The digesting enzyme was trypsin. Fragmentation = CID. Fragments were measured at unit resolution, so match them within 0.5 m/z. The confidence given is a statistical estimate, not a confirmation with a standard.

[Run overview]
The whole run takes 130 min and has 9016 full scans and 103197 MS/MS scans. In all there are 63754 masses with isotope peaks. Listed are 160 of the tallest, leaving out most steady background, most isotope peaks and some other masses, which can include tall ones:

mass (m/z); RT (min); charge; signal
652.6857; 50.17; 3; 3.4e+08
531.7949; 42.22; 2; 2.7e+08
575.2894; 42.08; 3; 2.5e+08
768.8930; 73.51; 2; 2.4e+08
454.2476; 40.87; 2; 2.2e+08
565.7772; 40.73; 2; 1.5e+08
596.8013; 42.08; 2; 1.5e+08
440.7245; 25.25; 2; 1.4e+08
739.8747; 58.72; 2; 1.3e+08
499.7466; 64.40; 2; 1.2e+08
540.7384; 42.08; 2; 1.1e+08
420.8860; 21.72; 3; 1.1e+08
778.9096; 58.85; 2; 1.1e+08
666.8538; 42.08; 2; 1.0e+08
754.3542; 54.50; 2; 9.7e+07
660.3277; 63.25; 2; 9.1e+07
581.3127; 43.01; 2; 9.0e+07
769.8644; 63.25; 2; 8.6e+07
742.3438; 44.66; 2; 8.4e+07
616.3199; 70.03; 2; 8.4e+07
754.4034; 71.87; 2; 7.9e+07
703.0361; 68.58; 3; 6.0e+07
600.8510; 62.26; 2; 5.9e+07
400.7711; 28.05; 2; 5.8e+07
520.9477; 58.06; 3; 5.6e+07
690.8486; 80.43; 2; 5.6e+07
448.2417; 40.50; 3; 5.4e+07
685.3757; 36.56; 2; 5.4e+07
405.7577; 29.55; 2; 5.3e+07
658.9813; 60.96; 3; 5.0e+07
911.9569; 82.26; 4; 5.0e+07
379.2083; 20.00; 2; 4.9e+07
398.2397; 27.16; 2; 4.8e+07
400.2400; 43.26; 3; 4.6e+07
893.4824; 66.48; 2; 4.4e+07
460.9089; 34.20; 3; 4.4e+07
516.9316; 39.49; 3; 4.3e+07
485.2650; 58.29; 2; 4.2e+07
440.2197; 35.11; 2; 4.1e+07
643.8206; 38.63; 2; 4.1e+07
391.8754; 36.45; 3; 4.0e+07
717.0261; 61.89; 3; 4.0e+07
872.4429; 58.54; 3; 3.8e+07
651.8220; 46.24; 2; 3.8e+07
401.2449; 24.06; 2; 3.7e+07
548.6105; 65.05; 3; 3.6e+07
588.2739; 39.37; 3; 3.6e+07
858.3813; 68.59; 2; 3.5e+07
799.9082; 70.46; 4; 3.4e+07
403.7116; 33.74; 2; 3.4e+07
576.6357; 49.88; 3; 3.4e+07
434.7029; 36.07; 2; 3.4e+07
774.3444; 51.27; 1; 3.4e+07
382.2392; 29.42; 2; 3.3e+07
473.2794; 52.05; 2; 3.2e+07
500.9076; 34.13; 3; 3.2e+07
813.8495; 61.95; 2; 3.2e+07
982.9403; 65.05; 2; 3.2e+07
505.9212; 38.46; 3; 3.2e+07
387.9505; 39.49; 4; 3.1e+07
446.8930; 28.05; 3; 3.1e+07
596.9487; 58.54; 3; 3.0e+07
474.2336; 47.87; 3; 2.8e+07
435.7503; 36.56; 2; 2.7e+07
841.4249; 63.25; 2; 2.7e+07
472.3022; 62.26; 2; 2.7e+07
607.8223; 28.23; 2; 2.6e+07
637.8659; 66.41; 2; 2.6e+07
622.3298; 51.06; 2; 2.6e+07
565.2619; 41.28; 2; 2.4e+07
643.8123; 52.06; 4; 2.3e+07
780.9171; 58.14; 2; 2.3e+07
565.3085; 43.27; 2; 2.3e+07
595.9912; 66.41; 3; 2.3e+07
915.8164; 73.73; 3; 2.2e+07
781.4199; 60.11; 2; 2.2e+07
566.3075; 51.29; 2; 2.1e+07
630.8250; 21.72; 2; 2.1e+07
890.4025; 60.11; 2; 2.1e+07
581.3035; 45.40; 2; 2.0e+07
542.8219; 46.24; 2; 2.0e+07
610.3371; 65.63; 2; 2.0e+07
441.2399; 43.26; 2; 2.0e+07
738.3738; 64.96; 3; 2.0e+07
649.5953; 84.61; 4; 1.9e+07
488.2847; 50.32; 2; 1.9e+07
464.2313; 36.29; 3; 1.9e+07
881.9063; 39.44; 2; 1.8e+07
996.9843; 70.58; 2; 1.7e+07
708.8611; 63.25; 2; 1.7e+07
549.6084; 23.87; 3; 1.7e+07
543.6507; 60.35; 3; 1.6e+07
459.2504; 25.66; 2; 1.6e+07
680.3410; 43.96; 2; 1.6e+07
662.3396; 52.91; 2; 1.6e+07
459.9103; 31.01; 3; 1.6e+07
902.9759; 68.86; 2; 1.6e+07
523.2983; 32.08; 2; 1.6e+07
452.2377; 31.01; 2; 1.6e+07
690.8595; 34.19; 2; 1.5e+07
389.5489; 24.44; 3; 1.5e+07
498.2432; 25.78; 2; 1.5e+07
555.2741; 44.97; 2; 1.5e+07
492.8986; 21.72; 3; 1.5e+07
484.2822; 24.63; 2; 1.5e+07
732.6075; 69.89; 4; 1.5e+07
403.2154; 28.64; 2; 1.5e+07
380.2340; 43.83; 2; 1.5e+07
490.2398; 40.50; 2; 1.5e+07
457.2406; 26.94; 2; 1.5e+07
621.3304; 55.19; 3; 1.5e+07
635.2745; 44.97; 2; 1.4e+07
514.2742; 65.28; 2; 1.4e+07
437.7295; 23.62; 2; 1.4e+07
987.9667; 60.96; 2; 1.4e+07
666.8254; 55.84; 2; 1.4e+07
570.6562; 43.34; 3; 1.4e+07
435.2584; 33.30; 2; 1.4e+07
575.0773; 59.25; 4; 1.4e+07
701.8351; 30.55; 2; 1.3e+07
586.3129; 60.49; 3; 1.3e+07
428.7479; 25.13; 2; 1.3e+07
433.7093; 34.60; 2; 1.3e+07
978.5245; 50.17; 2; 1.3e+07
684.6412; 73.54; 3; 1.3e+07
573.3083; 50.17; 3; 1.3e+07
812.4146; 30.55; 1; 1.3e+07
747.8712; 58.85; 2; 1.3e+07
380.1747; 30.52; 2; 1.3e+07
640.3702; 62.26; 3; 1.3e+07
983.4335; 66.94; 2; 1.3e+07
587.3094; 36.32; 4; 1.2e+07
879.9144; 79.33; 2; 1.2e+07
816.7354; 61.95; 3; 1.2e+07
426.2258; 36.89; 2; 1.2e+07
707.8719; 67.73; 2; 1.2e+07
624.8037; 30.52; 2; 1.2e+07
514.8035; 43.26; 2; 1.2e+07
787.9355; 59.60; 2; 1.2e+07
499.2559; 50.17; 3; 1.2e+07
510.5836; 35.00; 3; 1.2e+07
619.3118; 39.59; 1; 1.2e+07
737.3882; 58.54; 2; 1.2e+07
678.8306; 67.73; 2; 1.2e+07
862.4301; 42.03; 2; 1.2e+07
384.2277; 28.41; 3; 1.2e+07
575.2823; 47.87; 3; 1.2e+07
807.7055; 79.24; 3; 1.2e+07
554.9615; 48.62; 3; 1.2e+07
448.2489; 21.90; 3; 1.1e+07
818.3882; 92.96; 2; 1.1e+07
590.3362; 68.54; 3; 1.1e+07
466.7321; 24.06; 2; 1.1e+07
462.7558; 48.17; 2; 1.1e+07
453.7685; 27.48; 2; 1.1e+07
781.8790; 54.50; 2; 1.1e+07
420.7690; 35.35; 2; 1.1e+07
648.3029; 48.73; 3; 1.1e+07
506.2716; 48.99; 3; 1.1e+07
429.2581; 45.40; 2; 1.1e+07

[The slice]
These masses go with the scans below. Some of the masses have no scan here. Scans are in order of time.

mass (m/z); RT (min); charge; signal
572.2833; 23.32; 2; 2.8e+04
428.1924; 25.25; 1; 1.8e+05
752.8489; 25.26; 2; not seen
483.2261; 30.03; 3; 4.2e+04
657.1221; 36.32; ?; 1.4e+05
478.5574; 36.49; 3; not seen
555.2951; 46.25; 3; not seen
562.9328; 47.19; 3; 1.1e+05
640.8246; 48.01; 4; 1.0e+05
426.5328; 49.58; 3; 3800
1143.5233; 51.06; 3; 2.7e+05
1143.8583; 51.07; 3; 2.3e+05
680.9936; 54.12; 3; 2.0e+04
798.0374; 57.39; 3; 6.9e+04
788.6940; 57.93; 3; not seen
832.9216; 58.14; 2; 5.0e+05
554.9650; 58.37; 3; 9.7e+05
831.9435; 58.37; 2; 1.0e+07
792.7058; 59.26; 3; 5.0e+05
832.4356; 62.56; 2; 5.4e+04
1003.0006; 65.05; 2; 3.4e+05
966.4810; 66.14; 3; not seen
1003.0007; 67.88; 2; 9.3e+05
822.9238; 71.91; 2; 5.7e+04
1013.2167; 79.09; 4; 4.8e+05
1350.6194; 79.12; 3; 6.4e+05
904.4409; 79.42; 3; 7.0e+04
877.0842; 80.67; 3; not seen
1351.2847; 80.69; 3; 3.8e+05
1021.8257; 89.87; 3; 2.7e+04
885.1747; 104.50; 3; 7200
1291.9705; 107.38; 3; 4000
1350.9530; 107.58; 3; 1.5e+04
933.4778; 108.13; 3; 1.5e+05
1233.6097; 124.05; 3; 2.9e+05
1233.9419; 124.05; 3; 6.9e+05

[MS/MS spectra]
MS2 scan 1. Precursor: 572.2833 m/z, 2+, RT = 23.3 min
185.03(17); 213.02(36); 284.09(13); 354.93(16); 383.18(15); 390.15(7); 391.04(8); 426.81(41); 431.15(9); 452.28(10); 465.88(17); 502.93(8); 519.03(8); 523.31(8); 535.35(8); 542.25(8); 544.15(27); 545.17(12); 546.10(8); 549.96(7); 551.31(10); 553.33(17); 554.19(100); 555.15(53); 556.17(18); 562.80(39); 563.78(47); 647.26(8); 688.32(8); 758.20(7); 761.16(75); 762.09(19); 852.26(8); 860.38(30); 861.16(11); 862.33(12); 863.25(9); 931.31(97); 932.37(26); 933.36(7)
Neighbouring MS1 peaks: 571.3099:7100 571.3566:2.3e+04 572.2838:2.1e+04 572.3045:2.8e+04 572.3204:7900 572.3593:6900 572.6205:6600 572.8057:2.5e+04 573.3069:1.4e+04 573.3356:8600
Candidate sequences:
* VLAVNQENEQ (0.95)
Fragment assignments: y(3)+ = 390.15; y(4)+ = 519.03; y(5)+ = 647.26; y(6)+ = 761.16; y(7)+ = 860.38; y(8)+ = 931.31; b(2)+ = 213.02; b(3)+ = 284.09; b(4)+ = 383.18; a(2)+ = 185.03; p-H2O++ = 562.80; y(6)+ isotope = 762.09; y(8)+ isotope = 932.37

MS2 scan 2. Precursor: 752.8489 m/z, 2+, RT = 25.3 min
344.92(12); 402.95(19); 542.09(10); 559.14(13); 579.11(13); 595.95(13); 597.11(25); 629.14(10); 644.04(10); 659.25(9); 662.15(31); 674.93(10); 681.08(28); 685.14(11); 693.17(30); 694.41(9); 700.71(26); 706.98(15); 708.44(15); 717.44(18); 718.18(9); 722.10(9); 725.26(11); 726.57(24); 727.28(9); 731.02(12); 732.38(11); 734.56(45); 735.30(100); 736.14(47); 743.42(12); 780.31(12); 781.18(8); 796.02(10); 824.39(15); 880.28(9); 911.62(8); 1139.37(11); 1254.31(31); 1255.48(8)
Candidate sequences:
* HIDC(cam)AQVYQNEK (0.90)
Fragment assignments: y(5)+ = 681.08; y(6)+ = 780.31; y(9)+ = 1139.37; y(10)+ = 1254.31; b(5)+ = 597.11; b(6)+ = 725.26; b(7)+ = 824.39; b(5)-H2O+ = 579.11; y(10)+ isotope = 1255.48

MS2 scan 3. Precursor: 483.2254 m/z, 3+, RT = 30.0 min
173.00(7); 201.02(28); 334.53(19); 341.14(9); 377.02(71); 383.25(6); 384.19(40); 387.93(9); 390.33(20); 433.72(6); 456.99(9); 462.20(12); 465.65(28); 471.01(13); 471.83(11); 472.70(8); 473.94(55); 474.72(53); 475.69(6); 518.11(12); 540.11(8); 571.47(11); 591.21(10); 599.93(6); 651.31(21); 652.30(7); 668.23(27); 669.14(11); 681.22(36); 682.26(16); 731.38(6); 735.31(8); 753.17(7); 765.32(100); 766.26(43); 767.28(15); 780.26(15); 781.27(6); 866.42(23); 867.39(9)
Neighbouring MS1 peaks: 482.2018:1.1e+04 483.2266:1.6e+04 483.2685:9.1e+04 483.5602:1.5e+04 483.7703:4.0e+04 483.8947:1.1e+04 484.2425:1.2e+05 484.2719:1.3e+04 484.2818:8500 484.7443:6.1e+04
Against scan 2, the neutral mass is about 57.03 Da lighter. The peaks in common include scan 2's y(5)+ and y(6)+. Moved by the same mass: that scan's b(5)+ to 540.11, b(6)+ to 668.23.
Candidate sequences:
* HIDCAQVYQNEK (0.90)
* HIDC(cam)AAVYQNEK (0.05)
Another sequence also explains some of the peaks.
Fragment assignments (best match): y(4)+ = 518.11; y(5)+ = 681.22; y(5)++ = 341.14; y(6)+ = 780.26; b(5)+ = 540.11; b(6)+ = 668.23; b(6)++ = 334.53; b(7)++ = 384.19; b(8)++ = 465.65; b(11)++ = 651.31; b(6)+ isotope = 669.14; y(5)+ isotope = 682.26; y(6)+ isotope = 781.27

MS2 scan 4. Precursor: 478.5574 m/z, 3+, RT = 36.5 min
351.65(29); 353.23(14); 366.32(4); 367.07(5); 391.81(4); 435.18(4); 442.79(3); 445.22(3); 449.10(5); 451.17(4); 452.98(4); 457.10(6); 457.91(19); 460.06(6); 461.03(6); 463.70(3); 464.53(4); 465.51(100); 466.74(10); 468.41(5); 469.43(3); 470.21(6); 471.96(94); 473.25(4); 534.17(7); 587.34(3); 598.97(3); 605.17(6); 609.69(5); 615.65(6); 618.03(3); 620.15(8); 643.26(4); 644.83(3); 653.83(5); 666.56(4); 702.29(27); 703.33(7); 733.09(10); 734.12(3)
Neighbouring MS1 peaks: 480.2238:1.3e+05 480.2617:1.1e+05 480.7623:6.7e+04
Candidate sequences:
* M(ox)EPEDIPTDELK via the M+1 peak (0.20)
* EVHSGFRGEAC(cam)GK (0.10)
Another sequence also explains some of the peaks.
Fragment assignments (best match): y(6)+ = 702.29; y(6)++ = 351.65; b(8)++ or y(8)++ = 465.51; y(6)+ isotope = 703.33

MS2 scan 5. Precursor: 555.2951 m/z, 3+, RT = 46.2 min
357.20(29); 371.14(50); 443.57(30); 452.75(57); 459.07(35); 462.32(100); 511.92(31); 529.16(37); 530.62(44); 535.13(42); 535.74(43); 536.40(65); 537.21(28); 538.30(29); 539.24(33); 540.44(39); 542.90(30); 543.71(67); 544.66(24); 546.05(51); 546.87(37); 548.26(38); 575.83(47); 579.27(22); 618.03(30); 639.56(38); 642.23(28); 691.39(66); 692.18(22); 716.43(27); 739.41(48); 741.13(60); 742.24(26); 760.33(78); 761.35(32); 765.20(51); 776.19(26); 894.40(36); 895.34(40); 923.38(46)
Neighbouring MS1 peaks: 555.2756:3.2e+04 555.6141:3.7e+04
Candidate sequences:
* GQTVQQVYN(deam)SVGALAK (0.80)
Fragment assignments: y(5)+ = 459.07; y(8)+ = 760.33; y(9)+ = 923.38; y(9)++ = 462.32; y(10)++ = 511.92; y(11)++ = 575.83; y(12)++ = 639.56; b(6)+ = 642.23; b(7)+ = 741.13; b(8)++ = 452.75; b(7)+ isotope = 742.24; y(8)+ isotope = 761.35

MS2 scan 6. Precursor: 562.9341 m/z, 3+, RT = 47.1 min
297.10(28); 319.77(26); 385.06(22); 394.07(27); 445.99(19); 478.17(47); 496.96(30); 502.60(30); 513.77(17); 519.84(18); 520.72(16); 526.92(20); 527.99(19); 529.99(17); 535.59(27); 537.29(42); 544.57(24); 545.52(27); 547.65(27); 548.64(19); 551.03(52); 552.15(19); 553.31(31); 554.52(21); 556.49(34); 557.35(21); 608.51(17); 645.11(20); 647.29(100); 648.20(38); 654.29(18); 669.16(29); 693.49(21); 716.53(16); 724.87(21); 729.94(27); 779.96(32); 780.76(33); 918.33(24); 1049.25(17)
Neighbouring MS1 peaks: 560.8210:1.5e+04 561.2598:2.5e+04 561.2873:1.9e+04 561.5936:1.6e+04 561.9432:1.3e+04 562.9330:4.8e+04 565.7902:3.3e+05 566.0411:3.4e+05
Candidate sequences:
* KAGHPFMWNEHLGY (0.99)
Fragment assignments: y(7)+ = 918.33; y(8)+ = 1049.25; y(10)++ = 647.29; y(13)++ = 779.96; b(4)+ = 394.07; b(6)++ = 319.77; b(7)++ = 385.06; b(8)++ = 478.17; b(9)++ = 535.59; b(11)+++ = 445.99; b(12)++ = 724.87

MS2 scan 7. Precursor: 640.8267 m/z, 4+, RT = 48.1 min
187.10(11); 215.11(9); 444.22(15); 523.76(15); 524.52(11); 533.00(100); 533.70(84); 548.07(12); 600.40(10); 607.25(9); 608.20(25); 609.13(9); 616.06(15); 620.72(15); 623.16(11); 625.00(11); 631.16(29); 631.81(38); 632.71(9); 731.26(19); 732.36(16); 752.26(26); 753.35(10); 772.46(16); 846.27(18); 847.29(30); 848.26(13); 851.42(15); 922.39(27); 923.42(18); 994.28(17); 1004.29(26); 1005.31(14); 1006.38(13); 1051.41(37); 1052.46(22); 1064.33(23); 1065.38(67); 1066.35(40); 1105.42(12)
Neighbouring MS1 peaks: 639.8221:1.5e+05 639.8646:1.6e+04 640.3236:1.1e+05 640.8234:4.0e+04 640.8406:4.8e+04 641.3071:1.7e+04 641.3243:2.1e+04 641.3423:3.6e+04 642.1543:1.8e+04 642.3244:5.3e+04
Candidate sequences:
* GSGSVDETLFALPAASEPVIPSSAEK via the M+1 peak (0.60)
Fragment assignments: y(7)+ = 731.26; b(9)+ = 846.27; b(11)+ = 1064.33; b(16)++ = 752.26

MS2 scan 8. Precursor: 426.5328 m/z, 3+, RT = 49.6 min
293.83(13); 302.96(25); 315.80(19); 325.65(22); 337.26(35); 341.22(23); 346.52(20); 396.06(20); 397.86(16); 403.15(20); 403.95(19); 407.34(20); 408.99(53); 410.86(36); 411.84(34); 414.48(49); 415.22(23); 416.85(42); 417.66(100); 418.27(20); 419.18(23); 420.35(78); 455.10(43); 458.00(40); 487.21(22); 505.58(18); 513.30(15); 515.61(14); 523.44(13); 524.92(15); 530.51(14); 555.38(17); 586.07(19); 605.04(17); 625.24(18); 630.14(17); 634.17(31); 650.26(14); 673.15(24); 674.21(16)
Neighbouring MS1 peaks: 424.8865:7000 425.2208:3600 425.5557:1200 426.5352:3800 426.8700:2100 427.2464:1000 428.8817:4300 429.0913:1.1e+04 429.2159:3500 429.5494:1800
Candidate sequences:
* DDQVFSMNPPK (0.98)
Fragment assignments: y(4)+ = 455.10; y(5)+ = 586.07; y(6)+ = 673.15; y(6)++ = 337.26; y(7)++ = 410.86; b(4)+ = 458.00; b(5)+ = 605.04; b(5)++ = 302.96; b(6)++ = 346.52; p-H2O+++ = 420.35

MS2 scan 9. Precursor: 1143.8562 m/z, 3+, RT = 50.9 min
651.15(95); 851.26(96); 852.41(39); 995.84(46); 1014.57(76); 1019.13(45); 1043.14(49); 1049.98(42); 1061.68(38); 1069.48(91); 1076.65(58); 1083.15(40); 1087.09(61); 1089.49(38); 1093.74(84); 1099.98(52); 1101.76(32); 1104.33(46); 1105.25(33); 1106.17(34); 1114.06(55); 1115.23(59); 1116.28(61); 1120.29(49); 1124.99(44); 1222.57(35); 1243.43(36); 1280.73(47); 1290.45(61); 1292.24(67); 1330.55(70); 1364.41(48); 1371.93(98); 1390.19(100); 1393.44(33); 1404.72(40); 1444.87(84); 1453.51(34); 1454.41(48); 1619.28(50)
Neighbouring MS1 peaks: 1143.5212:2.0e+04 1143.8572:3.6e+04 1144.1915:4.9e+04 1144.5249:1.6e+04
Candidate sequences:
* RQESEAFSQASATSYQQQASQTYSLGASSSSR via the M+1 peak (0.50)
* RQESEAFSQASATSYQQ(deam)QASQTYSLGASSSSR (0.15)
* RQESEAFSQASATSYQ(deam)QQASQTYSLGASSSSR (0.10)
* RQESEAFSQASATSYQQQ(deam)ASQTYSLGASSSSR (0.10)
Fragment assignments (best match): y(7)+ = 651.15; y(9)+ = 851.26; y(11)+ = 1115.23; y(12)+ = 1243.43; y(13)+ = 1330.55; y(20)++ = 1069.48; y(21)++ = 1104.33; y(26)++ = 1364.41; b(13)+ = 1393.44; b(19)++ = 1049.98; b(20)++ = 1093.74; b(27)++ = 1453.51; b(18)++ or y(10)+ = 1014.57; y(9)+ isotope = 852.41

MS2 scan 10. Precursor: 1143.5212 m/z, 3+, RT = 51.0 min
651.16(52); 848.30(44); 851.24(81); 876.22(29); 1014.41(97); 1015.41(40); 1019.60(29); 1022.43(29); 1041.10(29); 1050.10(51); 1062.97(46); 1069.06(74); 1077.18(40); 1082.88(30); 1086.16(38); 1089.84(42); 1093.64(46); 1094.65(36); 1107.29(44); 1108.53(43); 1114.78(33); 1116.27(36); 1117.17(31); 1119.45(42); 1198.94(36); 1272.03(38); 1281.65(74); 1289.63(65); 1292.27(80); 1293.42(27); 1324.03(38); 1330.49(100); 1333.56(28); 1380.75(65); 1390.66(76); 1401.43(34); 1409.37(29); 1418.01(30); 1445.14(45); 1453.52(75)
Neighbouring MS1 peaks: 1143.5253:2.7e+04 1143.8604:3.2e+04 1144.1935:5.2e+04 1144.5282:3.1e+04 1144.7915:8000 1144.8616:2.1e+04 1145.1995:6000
Candidate sequences:
* RQESEAFSQASATSYQQQASQTYSLGASSSSR (0.90)
Fragment assignments: y(7)+ = 651.16; y(9)+ = 851.24; y(10)+ = 1014.41; y(13)+ = 1330.49; y(14)+ = 1401.43; y(20)++ = 1069.06; b(7)+ = 848.30; b(19)++ = 1050.10; b(20)++ = 1093.64; b(23)++ = 1289.63; b(24)++ = 1333.56; b(26)++ = 1418.01; b(27)++ = 1453.52; b(19)-H2O++ = 1041.10; b(26)-H2O++ or b(26)-NH3++ = 1409.37; y(10)+ isotope = 1015.41

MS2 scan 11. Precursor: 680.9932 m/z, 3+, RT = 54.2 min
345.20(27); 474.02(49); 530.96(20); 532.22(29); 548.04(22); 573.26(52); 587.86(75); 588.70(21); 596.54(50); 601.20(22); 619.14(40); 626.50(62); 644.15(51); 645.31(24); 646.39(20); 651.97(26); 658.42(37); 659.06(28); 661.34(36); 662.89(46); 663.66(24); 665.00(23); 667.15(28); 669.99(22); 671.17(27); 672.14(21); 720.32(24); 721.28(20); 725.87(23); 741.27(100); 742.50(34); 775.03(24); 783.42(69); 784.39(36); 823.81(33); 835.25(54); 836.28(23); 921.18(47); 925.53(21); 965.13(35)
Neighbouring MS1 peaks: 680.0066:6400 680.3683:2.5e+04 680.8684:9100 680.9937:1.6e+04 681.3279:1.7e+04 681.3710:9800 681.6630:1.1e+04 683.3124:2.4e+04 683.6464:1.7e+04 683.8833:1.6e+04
Candidate sequences:
* ISNNKDQGGYEDFVEGLR (0.90)
Fragment assignments: y(3)+ = 345.20; y(5)+ = 573.26; y(6)+ = 720.32; y(7)+ = 835.25; y(16)++ = 921.18; b(12)++ = 661.34; b(13)-H2O++ = 725.87; y(7)+ isotope = 836.28

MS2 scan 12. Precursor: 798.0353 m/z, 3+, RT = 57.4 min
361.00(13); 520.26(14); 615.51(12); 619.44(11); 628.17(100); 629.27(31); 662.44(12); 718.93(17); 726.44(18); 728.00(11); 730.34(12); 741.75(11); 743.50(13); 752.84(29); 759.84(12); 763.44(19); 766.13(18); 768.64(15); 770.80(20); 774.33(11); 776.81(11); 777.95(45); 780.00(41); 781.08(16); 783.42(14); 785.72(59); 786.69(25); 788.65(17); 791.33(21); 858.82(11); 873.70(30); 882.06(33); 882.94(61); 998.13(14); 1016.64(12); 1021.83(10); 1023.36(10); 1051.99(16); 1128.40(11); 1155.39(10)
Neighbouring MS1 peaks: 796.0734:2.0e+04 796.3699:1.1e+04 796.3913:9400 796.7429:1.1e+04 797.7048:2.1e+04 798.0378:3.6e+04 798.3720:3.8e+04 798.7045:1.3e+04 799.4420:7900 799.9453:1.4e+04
Candidate sequences:
* KDLYAN(deam)N(deam)VM(ox)SGGTTMYPGIADR (0.45)
* KDLYAN(deam)N(deam)VMSGGTTM(ox)YPGIADR (0.20)
These differ only in where the modification sits.
Fragment assignments (best match): y(3)+ = 361.00; y(6)+ = 628.17; y(7)+ = 791.33; y(9)+ = 1023.36; b(4)+ = 520.26; b(16)++ = 882.94; b(19)++ = 1016.64; b(20)++ = 1051.99; y(7)-NH3+ = 774.33; b(16)-H2O++ = 873.70; y(6)+ isotope = 629.27

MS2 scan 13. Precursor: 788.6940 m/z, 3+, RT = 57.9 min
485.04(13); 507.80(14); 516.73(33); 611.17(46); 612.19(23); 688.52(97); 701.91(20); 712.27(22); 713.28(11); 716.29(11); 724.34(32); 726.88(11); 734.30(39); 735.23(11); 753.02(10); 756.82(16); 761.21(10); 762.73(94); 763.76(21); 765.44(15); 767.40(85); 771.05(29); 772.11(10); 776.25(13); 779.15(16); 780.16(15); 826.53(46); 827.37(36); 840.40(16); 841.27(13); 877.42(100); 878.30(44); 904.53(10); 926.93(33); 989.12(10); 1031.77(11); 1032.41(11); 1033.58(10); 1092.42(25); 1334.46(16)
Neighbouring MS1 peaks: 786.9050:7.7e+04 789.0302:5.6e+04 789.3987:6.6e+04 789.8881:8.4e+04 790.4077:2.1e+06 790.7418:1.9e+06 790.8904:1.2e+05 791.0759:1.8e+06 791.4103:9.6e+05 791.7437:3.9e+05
Candidate sequences:
* DADPLVTGAPGAPMDLQCHDANR (0.90)
Fragment assignments: y(14)++ = 762.73; y(16)++ = 826.53; y(18)++ = 926.93; y(20)++ = 1032.41; y(20)+++ = 688.52; y(21)+++ = 726.88; b(6)+ = 611.17; b(7)+ = 712.27; b(9)+ = 840.40; b(16)++ = 761.21; b(7)+ isotope = 713.28

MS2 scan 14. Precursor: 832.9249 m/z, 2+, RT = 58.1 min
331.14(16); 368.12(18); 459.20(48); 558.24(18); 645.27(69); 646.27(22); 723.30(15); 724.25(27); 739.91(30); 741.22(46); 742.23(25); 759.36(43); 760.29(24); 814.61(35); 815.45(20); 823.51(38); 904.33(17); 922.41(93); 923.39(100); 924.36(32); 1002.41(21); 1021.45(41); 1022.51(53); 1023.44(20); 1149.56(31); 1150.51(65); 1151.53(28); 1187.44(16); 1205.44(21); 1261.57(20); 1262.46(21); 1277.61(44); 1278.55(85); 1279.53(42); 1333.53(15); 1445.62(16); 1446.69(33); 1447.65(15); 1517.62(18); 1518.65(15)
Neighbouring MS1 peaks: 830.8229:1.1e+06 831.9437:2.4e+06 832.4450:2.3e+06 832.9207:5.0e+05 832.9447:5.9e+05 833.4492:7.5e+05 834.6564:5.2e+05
Candidate sequences:
* GQTVQQVYN(deam)SVGALAK via the M+1 peak (0.90)
Fragment assignments: y(3)+ = 331.14; y(5)+ = 459.20; y(6)+ = 558.24; y(7)+ = 645.27; y(8)+ = 760.29; y(9)+ = 923.39; y(10)+ = 1022.51; y(11)+ = 1150.51; y(12)+ = 1278.55; y(14)++ = 739.91; b(7)+ = 741.22; b(8)+ = 904.33; b(11)+ = 1205.44; b(12)+ = 1262.46; b(13)+ = 1333.53; b(14)+ = 1446.69; b(15)+ = 1517.62; y(12)-NH3+ = 1261.57; b(4)-H2O+ = 368.12; b(7)-H2O+ = 723.30; b(7)-NH3+ = 724.25; b(9)-NH3+ = 1002.41; b(11)-H2O+ = 1187.44; p-H2O++ = 823.51; y(7)+ isotope = 646.27; b(7)+ isotope = 742.23; y(9)+ isotope = 924.36; y(10)+ isotope = 1023.44; y(11)+ isotope = 1151.53; y(12)+ isotope = 1279.53; b(14)+ isotope = 1447.65; b(15)+ isotope = 1518.65

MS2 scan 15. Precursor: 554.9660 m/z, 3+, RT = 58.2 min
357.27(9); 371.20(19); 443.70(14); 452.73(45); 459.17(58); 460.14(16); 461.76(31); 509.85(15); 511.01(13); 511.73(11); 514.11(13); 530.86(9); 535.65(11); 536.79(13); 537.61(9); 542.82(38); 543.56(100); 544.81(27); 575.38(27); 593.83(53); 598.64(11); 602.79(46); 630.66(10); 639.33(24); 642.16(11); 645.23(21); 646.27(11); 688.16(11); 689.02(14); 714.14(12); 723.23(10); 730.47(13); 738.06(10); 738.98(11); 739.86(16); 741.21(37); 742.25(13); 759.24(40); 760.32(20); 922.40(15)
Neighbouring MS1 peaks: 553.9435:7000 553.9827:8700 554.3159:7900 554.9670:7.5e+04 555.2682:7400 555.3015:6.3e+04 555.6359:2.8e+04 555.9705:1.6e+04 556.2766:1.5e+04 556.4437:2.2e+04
Candidate sequences:
* GQTVQQVYNSVGALAK (0.99)
Fragment assignments: y(5)+ = 459.17; y(7)+ = 645.23; y(9)+ = 922.40; y(9)++ = 461.76; y(11)++ = 575.38; y(12)++ = 639.33; y(13)++ = 689.02; b(5)+ = 514.11; b(6)+ = 642.16; b(7)+ = 741.21; b(8)++ = 452.73; b(9)++ = 509.85; b(11)++ = 602.79; b(8)-H2O++ = 443.70; b(11)-H2O++ = 593.83; y(8)-H2O++ or b(7)++ = 371.20; b(7)-H2O+ or b(14)++ = 723.23; y(8)+ or b(15)++ = 759.24; y(5)+ isotope = 460.14; y(7)+ isotope = 646.27; b(7)+ isotope = 742.25

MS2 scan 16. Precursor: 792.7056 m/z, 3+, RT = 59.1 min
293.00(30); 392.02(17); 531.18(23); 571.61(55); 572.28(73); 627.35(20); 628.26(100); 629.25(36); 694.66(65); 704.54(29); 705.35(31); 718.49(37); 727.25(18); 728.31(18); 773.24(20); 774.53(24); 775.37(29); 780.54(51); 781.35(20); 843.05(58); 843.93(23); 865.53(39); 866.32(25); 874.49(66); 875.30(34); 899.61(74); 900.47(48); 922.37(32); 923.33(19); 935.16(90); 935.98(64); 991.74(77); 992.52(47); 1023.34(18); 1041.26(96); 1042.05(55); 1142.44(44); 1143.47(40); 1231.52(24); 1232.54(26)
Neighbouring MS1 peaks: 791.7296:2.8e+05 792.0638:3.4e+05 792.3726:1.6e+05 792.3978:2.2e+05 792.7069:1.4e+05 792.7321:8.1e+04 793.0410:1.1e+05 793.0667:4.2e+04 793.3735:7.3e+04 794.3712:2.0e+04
Candidate sequences:
* KDLYANN(deam)VMSGGTTMYPGIADR via the M+1 peak (0.25)
* KDLYAN(deam)NVMSGGTTMYPGIADR via the M+1 peak (0.15)
Fragment assignments (best match): y(5)+ = 531.18; y(6)+ = 628.26; y(8)+ = 922.37; y(9)+ = 1023.34; b(6)+ = 705.35; b(14)++ = 727.25; b(16)++ = 874.49; y(7)-H2O+ = 773.24; b(14)-H2O++ = 718.49; b(16)-H2O++ = 865.53; y(6)+ isotope = 629.25; y(8)+ isotope = 923.33

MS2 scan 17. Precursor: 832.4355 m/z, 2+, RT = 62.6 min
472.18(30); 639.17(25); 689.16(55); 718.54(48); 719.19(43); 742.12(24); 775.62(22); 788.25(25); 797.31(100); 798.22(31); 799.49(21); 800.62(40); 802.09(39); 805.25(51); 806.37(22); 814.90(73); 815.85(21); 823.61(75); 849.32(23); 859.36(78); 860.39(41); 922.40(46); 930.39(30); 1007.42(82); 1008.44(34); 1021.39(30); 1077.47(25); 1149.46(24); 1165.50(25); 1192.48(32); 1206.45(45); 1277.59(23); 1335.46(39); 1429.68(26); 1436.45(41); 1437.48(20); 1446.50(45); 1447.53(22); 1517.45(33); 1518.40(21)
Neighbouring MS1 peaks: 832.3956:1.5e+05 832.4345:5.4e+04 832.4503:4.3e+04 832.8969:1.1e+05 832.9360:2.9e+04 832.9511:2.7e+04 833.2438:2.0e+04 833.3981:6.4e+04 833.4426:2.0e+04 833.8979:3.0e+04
Against scan 15, this peptide measures about 0.98 Da heavier. Recurring here: that scan's y(9)+, y(12)++ and y(13)++.
Candidate sequences:
* GQ(deam)TVQQVYNSVGALAK (0.65)
Fragment assignments: y(9)+ = 922.40; y(10)+ = 1021.39; y(11)+ = 1149.46; y(12)+ = 1277.59; y(12)++ = 639.17; y(13)++ = 689.16; b(7)+ = 742.12; b(14)+ = 1446.50; b(15)+ = 1517.45; b(14)-NH3+ = 1429.68; p-H2O++ = 823.61; b(14)+ isotope = 1447.53; b(15)+ isotope = 1518.40

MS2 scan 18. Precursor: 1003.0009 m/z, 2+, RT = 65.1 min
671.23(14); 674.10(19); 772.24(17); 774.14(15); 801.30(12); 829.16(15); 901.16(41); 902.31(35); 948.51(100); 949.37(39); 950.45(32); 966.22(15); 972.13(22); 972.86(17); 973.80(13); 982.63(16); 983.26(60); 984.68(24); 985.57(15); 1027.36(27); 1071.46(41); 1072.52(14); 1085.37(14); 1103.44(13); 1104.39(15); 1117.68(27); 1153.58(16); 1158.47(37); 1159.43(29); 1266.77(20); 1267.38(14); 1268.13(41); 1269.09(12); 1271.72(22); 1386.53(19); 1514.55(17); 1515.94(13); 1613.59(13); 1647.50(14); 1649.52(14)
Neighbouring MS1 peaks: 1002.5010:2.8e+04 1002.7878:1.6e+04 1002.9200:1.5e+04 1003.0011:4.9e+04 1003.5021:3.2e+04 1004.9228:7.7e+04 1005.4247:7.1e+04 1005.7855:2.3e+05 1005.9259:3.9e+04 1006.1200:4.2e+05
Candidate sequences:
* IFNN(deam)GADLSGITEENAPLK via the M+1 peak (0.60)
* IFN(deam)NGADLSGITEENAPLK via the M+1 peak (0.10)
Fragment assignments (best match): y(6)+ = 671.23; y(8)+ = 901.16; y(10)+ = 1071.46; y(11)+ = 1158.47; y(12)+ = 1271.72; y(13)+ = 1386.53; y(15)+ = 1514.55; b(11)+ = 1103.44; b(16)+ = 1647.50; b(8)-NH3+ = 829.16; b(11)-H2O+ = 1085.37; y(10)+ isotope = 1072.52; y(11)+ isotope = 1159.43

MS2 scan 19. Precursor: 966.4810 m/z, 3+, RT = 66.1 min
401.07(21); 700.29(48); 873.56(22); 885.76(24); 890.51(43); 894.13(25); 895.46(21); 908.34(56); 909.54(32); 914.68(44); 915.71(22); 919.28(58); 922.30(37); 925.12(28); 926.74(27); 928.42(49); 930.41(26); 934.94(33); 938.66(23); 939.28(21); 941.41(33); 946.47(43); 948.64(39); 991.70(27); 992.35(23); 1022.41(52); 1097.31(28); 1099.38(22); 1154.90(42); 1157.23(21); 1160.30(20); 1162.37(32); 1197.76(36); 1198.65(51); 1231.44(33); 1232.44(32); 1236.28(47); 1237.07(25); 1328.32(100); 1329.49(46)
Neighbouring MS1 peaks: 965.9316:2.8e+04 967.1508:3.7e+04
Candidate sequences:
* LQALYDPINPDRETLDQPSLTDPER via the M+1 peak (0.30)
* LQ(deam)ALYDPINPDRETLDQPSLTDPER (0.20)
* LQALYDPIN(deam)PDRETLDQPSLTDPER (0.05)
Fragment assignments (best match): y(3)+ = 401.07; y(16)++ = 934.94; y(19)++ = 1097.31; y(20)++ = 1154.90; y(21)++ = 1236.28; y(23)++ = 1328.32; y(8)+ or b(8)+ = 914.68; b(16)++ or y(24)+++ = 928.42; y(17)++ or b(17)++ = 991.70

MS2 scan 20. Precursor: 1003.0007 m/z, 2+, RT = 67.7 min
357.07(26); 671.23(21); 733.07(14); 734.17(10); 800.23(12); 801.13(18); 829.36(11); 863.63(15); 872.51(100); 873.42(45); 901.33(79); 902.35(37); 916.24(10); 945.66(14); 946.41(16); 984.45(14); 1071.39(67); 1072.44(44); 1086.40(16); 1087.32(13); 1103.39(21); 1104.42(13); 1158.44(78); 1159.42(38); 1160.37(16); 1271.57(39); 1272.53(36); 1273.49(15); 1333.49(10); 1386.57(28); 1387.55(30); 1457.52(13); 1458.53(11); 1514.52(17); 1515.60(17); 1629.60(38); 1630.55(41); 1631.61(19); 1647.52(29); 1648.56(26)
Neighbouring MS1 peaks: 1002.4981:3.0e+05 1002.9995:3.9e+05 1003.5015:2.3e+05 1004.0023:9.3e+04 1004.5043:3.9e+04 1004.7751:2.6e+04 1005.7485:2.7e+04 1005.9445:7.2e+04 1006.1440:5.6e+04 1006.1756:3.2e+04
Candidate sequences:
* IFNN(deam)GADLSGITEENAPLK via the M+1 peak (0.85)
* IFN(deam)N(deam)GADLSGITEENAPLK (0.05)
Fragment assignments (best match): y(6)+ = 671.23; y(7)+ = 800.23; y(8)+ = 901.33; y(10)+ = 1071.39; y(11)+ = 1158.44; y(12)+ = 1271.57; y(13)+ = 1386.57; y(14)+ = 1457.52; y(15)+ = 1514.52; y(16)+ = 1629.60; y(17)++ = 872.51; y(18)++ = 946.41; b(7)+ = 733.07; b(11)+ = 1103.39; b(13)+ = 1333.49; b(16)+ = 1647.52; b(8)-NH3+ = 829.36; b(9)-NH3+ = 916.24; b(11)-NH3+ = 1086.40; y(3)+ or b(3)-H2O+ = 357.07; y(8)+ isotope = 902.35; y(10)+ isotope = 1072.44; b(11)-NH3+ isotope = 1087.32; b(11)+ isotope = 1104.42; y(11)+ isotope = 1159.42; y(12)+ isotope = 1272.53; y(13)+ isotope = 1387.55; y(14)+ isotope = 1458.53; y(15)+ isotope = 1515.60; y(16)+ isotope = 1630.55; b(16)+ isotope = 1648.56

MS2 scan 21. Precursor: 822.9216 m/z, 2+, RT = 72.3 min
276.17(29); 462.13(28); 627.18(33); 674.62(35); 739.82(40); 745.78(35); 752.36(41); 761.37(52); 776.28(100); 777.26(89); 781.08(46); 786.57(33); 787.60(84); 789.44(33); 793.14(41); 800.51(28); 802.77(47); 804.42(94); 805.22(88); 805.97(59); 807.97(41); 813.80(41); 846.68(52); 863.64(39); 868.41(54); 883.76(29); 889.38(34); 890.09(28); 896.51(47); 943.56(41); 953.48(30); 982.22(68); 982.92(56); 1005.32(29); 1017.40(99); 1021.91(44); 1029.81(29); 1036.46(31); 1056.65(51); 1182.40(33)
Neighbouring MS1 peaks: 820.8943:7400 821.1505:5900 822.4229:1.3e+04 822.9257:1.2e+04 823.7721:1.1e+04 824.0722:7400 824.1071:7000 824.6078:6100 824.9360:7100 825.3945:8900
Candidate sequences: no reliable match

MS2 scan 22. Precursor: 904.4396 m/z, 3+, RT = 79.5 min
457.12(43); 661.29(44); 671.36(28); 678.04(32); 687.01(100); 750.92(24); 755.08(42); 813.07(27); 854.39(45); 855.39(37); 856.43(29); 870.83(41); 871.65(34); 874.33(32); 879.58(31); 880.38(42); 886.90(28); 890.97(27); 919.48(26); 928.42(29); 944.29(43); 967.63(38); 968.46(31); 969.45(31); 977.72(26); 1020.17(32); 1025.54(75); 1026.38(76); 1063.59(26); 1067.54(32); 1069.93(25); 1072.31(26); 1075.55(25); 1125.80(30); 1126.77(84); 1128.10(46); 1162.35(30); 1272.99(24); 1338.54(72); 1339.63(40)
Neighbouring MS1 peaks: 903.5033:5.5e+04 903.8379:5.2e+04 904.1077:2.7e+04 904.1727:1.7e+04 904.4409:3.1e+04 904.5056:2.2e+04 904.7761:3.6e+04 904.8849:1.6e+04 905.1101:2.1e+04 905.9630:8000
Candidate sequences:
* YVWLVYEQEQPLSC(cam)DEPILSNK via the M+1 peak (0.90)
Fragment assignments: y(6)+ = 671.36; y(9)+ = 1075.55; y(10)+ = 1162.35; y(12)++ = 687.01; y(13)++ = 750.92; y(15)++ = 879.58; y(16)++ = 944.29; y(17)++ = 1025.54; b(5)+ = 661.29; b(10)+ = 1338.54; b(16)++ = 1020.17; b(18)++ = 1125.80; b(8)-H2O+ = 1063.59; b(10)+ isotope = 1339.63

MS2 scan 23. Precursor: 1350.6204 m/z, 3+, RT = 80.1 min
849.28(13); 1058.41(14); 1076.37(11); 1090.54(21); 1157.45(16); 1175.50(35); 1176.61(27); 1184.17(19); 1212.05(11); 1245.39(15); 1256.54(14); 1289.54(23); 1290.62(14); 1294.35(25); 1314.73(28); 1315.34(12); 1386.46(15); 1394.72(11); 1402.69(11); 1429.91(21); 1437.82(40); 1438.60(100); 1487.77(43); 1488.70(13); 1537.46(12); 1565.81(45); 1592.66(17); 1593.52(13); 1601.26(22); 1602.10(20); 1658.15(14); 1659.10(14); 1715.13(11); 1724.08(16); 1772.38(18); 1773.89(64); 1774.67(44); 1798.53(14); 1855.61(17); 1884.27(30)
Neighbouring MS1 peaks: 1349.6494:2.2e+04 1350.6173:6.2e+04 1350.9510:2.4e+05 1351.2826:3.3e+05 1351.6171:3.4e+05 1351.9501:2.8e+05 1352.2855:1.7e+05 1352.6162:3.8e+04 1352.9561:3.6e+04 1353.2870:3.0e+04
Candidate sequences:
* GILGYTEDQVVSC(cam)DFNSNSHSSTFDAGAGIALNDNFVK (0.90)
Fragment assignments: y(10)+ = 1090.54; y(13)+ = 1289.54; y(26)++ = 1394.72; y(27)++ = 1438.60; y(28)++ = 1487.77; y(33)++ = 1773.89; y(34)++ = 1855.61; y(35)++ = 1884.27; b(10)+ = 1076.37; b(11)+ = 1175.50; b(16)+ = 1798.53; b(30)++ = 1565.81; b(32)++ = 1658.15; b(34)++ = 1772.38; b(10)-H2O+ = 1058.41; b(11)-H2O+ = 1157.45; y(7)+ or b(8)+ = 849.28; y(25)++ or b(24)-H2O++ = 1314.73; y(29)++ or b(14)+ = 1537.46; y(30)++ or b(31)++ = 1601.26; b(11)+ isotope = 1176.61; y(13)+ isotope = 1290.62

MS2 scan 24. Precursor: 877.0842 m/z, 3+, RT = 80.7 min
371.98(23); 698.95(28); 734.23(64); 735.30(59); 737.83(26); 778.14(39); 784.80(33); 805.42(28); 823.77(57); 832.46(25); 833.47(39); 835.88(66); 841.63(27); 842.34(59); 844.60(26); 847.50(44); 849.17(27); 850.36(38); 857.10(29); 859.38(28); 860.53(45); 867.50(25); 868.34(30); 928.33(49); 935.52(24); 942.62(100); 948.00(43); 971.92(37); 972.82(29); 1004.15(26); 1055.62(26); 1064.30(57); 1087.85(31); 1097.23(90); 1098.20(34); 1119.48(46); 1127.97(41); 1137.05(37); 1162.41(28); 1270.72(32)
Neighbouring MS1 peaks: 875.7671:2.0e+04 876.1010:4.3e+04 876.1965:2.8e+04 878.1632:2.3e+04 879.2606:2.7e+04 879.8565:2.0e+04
Candidate sequences:
* LMLQSISPSDAGEYTAMVGQLEC(cam)K via the M+1 peak (0.60)
Fragment assignments: y(6)+ = 734.23; y(7)+ = 833.47; y(17)++ = 928.33; y(18)++ = 971.92; b(18)++ = 948.00; b(21)++ = 1097.23; b(10)-NH3+ = 1055.62; b(14)-H2O++ = 737.83

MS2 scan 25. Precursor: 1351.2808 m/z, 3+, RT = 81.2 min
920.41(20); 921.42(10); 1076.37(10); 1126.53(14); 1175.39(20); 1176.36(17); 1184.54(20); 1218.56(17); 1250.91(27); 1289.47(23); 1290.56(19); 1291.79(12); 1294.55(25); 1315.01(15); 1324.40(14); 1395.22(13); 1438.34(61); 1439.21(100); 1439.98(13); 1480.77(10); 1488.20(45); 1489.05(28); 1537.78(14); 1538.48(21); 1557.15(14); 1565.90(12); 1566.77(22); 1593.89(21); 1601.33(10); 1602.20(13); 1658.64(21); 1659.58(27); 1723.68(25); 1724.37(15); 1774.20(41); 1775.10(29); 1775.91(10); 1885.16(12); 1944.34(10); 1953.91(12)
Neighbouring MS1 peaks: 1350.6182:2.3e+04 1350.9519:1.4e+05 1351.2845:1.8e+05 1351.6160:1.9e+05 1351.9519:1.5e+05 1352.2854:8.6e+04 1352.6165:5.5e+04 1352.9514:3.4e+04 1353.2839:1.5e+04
Candidate sequences:
* GILGYTEDQVVSC(cam)DFN(deam)SNSHSSTFDAGAGIALNDNFVK via the M+1 peak (0.75)
* GILGYTEDQ(deam)VVSC(cam)DFN(deam)SNSHSSTFDAGAGIALNDNFVK (0.05)
The 1 Da shift has two readings: isotope or deamidation.
Fragment assignments (best match): y(8)+ = 920.41; y(12)+ = 1218.56; y(13)+ = 1289.47; y(22)++ = 1126.53; y(23)++ = 1184.54; y(26)++ = 1395.22; y(27)++ = 1438.34; y(28)++ = 1488.20; y(29)++ = 1537.78; y(31)++ = 1659.58; y(32)++ = 1723.68; y(33)++ = 1774.20; b(10)+ = 1076.37; b(11)+ = 1175.39; b(24)++ = 1324.40; b(30)++ = 1565.90; b(30)-H2O++ = 1557.15; y(25)++ or b(24)-H2O++ = 1315.01; y(8)+ isotope = 921.42; b(11)+ isotope = 1176.36; y(13)+ isotope = 1290.56

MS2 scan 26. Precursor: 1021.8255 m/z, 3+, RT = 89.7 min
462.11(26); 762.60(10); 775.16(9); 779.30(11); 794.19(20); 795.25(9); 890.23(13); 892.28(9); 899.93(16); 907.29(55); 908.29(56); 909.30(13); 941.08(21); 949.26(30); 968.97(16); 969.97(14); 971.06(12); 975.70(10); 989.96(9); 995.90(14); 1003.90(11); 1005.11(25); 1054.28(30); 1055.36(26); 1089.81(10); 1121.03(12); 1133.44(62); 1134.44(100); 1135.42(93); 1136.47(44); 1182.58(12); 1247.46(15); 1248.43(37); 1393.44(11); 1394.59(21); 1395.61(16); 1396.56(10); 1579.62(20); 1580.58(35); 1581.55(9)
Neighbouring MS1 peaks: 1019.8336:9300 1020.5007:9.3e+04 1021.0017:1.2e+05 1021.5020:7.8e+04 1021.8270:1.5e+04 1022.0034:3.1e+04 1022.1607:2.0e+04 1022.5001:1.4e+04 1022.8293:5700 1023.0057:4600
Candidate sequences:
* ENTLYQFQVSAMNIAGLGAPSTVSEC(cam)FK via the M+1 peak (0.50)
Fragment assignments: y(11)+ = 1182.58; b(17)++ = 941.08; b(19)++ = 1005.11; b(12)-H2O+ = 1394.59; b(19)-H2O++ = 995.90; b(12)-H2O+ isotope = 1395.61

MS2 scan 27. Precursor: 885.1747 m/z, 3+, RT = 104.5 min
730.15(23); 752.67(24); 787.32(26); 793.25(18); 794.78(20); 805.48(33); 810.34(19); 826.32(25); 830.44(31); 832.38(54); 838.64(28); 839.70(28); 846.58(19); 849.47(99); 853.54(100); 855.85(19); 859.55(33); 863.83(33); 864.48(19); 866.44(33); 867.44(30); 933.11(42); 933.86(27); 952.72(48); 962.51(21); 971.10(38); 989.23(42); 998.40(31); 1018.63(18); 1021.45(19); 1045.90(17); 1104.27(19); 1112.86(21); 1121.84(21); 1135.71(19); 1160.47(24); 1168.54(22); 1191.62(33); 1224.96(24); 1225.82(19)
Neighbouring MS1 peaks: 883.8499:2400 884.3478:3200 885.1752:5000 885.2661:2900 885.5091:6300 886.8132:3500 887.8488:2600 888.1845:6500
Candidate sequences: unassigned

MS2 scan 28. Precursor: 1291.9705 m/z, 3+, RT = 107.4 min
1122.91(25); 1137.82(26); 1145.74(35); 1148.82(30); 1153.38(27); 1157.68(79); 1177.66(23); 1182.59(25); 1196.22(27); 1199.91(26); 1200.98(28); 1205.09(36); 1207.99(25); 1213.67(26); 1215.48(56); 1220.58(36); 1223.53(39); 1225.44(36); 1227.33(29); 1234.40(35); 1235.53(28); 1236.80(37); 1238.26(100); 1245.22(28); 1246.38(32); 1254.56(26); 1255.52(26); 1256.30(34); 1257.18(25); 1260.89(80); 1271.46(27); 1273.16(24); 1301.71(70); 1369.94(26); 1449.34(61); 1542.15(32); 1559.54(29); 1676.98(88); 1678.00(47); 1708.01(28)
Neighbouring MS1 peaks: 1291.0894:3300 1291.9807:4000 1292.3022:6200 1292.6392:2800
Candidate sequences: unassigned

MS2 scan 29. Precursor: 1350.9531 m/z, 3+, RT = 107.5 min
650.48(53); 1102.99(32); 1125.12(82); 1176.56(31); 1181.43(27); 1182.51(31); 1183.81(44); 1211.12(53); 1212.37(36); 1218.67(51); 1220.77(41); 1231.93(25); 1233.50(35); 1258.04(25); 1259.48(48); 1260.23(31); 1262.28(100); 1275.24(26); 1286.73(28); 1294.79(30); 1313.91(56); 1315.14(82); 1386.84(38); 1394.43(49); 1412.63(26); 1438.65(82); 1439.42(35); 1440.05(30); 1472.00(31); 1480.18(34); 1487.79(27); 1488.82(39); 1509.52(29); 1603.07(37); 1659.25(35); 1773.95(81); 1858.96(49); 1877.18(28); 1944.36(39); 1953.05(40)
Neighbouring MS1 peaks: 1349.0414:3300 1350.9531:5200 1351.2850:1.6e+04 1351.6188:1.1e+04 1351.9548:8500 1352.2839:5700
Candidate sequences:
* GILGYTEDQVVSC(cam)DFNSN(deam)SHSSTFDAGAGIALNDNFVK (0.35)
* GILGYTEDQVVSC(cam)DFN(deam)SNSHSSTFDAGAGIALNDNFVK (0.30)
* GILGYTEDQ(deam)VVSC(cam)DFNSNSHSSTFDAGAGIALNDNFVK (0.05)
These differ only in where the modification sits.
Fragment assignments (best match): y(12)+ = 1218.67; y(24)++ = 1258.04; y(25)++ = 1315.14; y(27)++ = 1438.65; y(31)++ = 1659.25; b(29)++ = 1509.52; b(37)++ = 1953.05; y(34)-H2O+++ or y(34)-NH3+++ = 1231.93

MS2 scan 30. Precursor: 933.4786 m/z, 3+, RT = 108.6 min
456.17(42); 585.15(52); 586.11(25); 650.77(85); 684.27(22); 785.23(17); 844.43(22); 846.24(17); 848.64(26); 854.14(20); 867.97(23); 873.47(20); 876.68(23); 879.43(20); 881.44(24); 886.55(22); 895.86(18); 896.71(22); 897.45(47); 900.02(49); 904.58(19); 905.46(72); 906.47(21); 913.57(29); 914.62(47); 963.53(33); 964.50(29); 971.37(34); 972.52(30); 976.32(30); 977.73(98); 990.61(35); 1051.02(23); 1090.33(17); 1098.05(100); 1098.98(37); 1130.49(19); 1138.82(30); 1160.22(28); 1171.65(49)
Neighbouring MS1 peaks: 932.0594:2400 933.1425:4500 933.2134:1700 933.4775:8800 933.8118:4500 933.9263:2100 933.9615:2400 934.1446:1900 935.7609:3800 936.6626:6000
Candidate sequences:
* VFQSNANYAENFIQSIVSTVEPALR via the M+1 peak (0.75)
Fragment assignments: y(4)+ = 456.17; y(5)+ = 585.15; y(6)+ = 684.27; y(7)+ = 785.23; y(9)+ = 971.37; y(12)++ = 650.77; b(17)++ = 963.53; b(20)-H2O++ = 1098.05; y(11)+ or b(21)++ = 1171.65; y(5)+ isotope = 586.11

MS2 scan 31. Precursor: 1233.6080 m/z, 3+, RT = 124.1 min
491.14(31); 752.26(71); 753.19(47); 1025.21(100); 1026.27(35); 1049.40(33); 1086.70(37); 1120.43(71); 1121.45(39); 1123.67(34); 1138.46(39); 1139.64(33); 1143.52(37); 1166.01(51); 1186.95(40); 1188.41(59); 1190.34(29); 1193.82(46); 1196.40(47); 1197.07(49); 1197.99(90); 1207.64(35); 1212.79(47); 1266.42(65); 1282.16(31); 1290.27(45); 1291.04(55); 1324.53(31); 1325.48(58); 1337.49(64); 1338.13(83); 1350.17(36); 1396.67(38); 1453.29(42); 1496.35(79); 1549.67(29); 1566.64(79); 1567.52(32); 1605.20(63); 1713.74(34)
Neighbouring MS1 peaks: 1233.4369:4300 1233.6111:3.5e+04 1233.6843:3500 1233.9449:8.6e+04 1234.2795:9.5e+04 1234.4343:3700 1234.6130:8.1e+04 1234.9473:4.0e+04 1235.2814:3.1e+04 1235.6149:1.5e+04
Candidate sequences:
* QYFIGVLDIAGFEIFDFNTLEQLC(cam)INFTNEK (0.90)
Fragment assignments: y(4)+ = 491.14; y(6)+ = 752.26; y(8)+ = 1025.21; y(9)+ = 1138.46; y(10)+ = 1266.42; y(18)++ = 1123.67; y(19)++ = 1188.41; y(21)++ = 1290.27; y(22)++ = 1325.48; y(25)++ = 1496.35; b(9)+ = 1049.40; b(10)+ = 1120.43; b(12)+ = 1324.53; b(14)+ = 1566.64; b(15)+ = 1713.74; b(23)++ = 1338.13; b(27)++ = 1605.20; b(14)-NH3+ = 1549.67; b(20)-H2O++ = 1143.52; y(8)+ isotope = 1026.27; b(10)+ isotope = 1121.45; y(9)+ isotope = 1139.64; b(14)+ isotope = 1567.52

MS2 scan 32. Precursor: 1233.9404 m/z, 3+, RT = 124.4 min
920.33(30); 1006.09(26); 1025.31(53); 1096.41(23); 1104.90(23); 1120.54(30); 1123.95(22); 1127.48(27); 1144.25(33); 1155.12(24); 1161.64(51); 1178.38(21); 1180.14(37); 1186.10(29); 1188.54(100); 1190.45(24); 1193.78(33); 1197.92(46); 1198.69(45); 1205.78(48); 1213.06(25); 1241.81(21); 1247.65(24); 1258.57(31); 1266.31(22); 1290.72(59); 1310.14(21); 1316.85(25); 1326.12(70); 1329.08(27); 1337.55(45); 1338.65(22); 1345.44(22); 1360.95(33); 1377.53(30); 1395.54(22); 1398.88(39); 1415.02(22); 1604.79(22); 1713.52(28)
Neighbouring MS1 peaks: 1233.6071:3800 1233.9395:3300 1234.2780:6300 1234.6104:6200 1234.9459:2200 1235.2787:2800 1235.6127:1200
Candidate sequences:
* QYFIGVLDIAGFEIFDFN(deam)TLEQLC(cam)INFTNEK (0.40)
* QYFIGVLDIAGFEIFDFNTLEQLC(cam)INFTNEK via the M+1 peak (0.40)
The 1 Da shift has two readings: isotope or deamidation.
Fragment assignments (best match): y(8)+ = 1025.31; y(10)+ = 1266.31; y(11)+ = 1395.54; y(18)++ = 1123.95; y(19)++ = 1188.54; y(21)++ = 1290.72; y(22)++ = 1326.12; b(10)+ = 1120.54; b(19)++ = 1096.41; y(11)-H2O+ = 1377.53; b(20)-H2O++ = 1144.25; b(23)-H2O++ = 1329.08

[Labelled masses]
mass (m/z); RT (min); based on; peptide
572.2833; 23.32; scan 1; VLAVNQENEQ
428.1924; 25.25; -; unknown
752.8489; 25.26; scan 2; HIDC(cam)AQVYQNEK
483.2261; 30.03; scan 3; HIDCAQVYQNEK
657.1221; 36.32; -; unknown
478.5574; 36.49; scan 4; M(ox)EPEDIPTDELK via the M+1 peak (only a guess)
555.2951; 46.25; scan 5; GQTVQQVYN(deam)SVGALAK (uncertain)
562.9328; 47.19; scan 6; KAGHPFMWNEHLGY
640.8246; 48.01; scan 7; GSGSVDETLFALPAASEPVIPSSAEK via the M+1 peak (uncertain)
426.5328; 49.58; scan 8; DDQVFSMNPPK
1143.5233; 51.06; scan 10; RQESEAFSQASATSYQQQASQTYSLGASSSSR
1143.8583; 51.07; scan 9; RQESEAFSQASATSYQQQASQTYSLGASSSSR via the M+1 peak (modification uncertain)
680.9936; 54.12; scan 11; ISNNKDQGGYEDFVEGLR
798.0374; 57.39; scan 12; KDLYAN(deam)N(deam)VM(ox)SGGTTMYPGIADR (only a guess)
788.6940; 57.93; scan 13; DADPLVTGAPGAPMDLQCHDANR
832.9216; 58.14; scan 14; GQTVQQVYN(deam)SVGALAK via the M+1 peak
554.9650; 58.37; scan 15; GQTVQQVYNSVGALAK
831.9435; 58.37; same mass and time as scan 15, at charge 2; GQTVQQVYNSVGALAK
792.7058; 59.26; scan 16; KDLYANN(deam)VMSGGTTMYPGIADR via the M+1 peak (only a guess)
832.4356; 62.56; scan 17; GQ(deam)TVQQVYNSVGALAK (uncertain)
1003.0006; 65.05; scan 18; IFNN(deam)GADLSGITEENAPLK via the M+1 peak (uncertain)
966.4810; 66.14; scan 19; LQALYDPINPDRETLDQPSLTDPER via the M+1 peak (only a guess)
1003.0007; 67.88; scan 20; IFNN(deam)GADLSGITEENAPLK via the M+1 peak (modification uncertain)
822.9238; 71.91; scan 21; unknown
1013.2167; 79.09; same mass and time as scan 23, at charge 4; GILGYTEDQVVSC(cam)DFNSNSHSSTFDAGAGIALNDNFVK
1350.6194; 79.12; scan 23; GILGYTEDQVVSC(cam)DFNSNSHSSTFDAGAGIALNDNFVK
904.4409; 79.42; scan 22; YVWLVYEQEQPLSC(cam)DEPILSNK via the M+1 peak
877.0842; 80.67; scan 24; LMLQSISPSDAGEYTAMVGQLEC(cam)K via the M+1 peak (uncertain)
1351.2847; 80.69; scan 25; GILGYTEDQVVSC(cam)DFN(deam)SNSHSSTFDAGAGIALNDNFVK via the M+1 peak (uncertain)
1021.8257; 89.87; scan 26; ENTLYQFQVSAMNIAGLGAPSTVSEC(cam)FK via the M+1 peak (uncertain)
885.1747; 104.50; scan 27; unknown
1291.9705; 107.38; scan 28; unknown
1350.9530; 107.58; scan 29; GILGYTEDQVVSC(cam)DFNSN(deam)SHSSTFDAGAGIALNDNFVK (only a guess)
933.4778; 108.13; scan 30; VFQSNANYAENFIQSIVSTVEPALR via the M+1 peak (uncertain)
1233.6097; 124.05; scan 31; QYFIGVLDIAGFEIFDFNTLEQLC(cam)INFTNEK
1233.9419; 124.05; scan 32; QYFIGVLDIAGFEIFDFN(deam)TLEQLC(cam)INFTNEK (only a guess)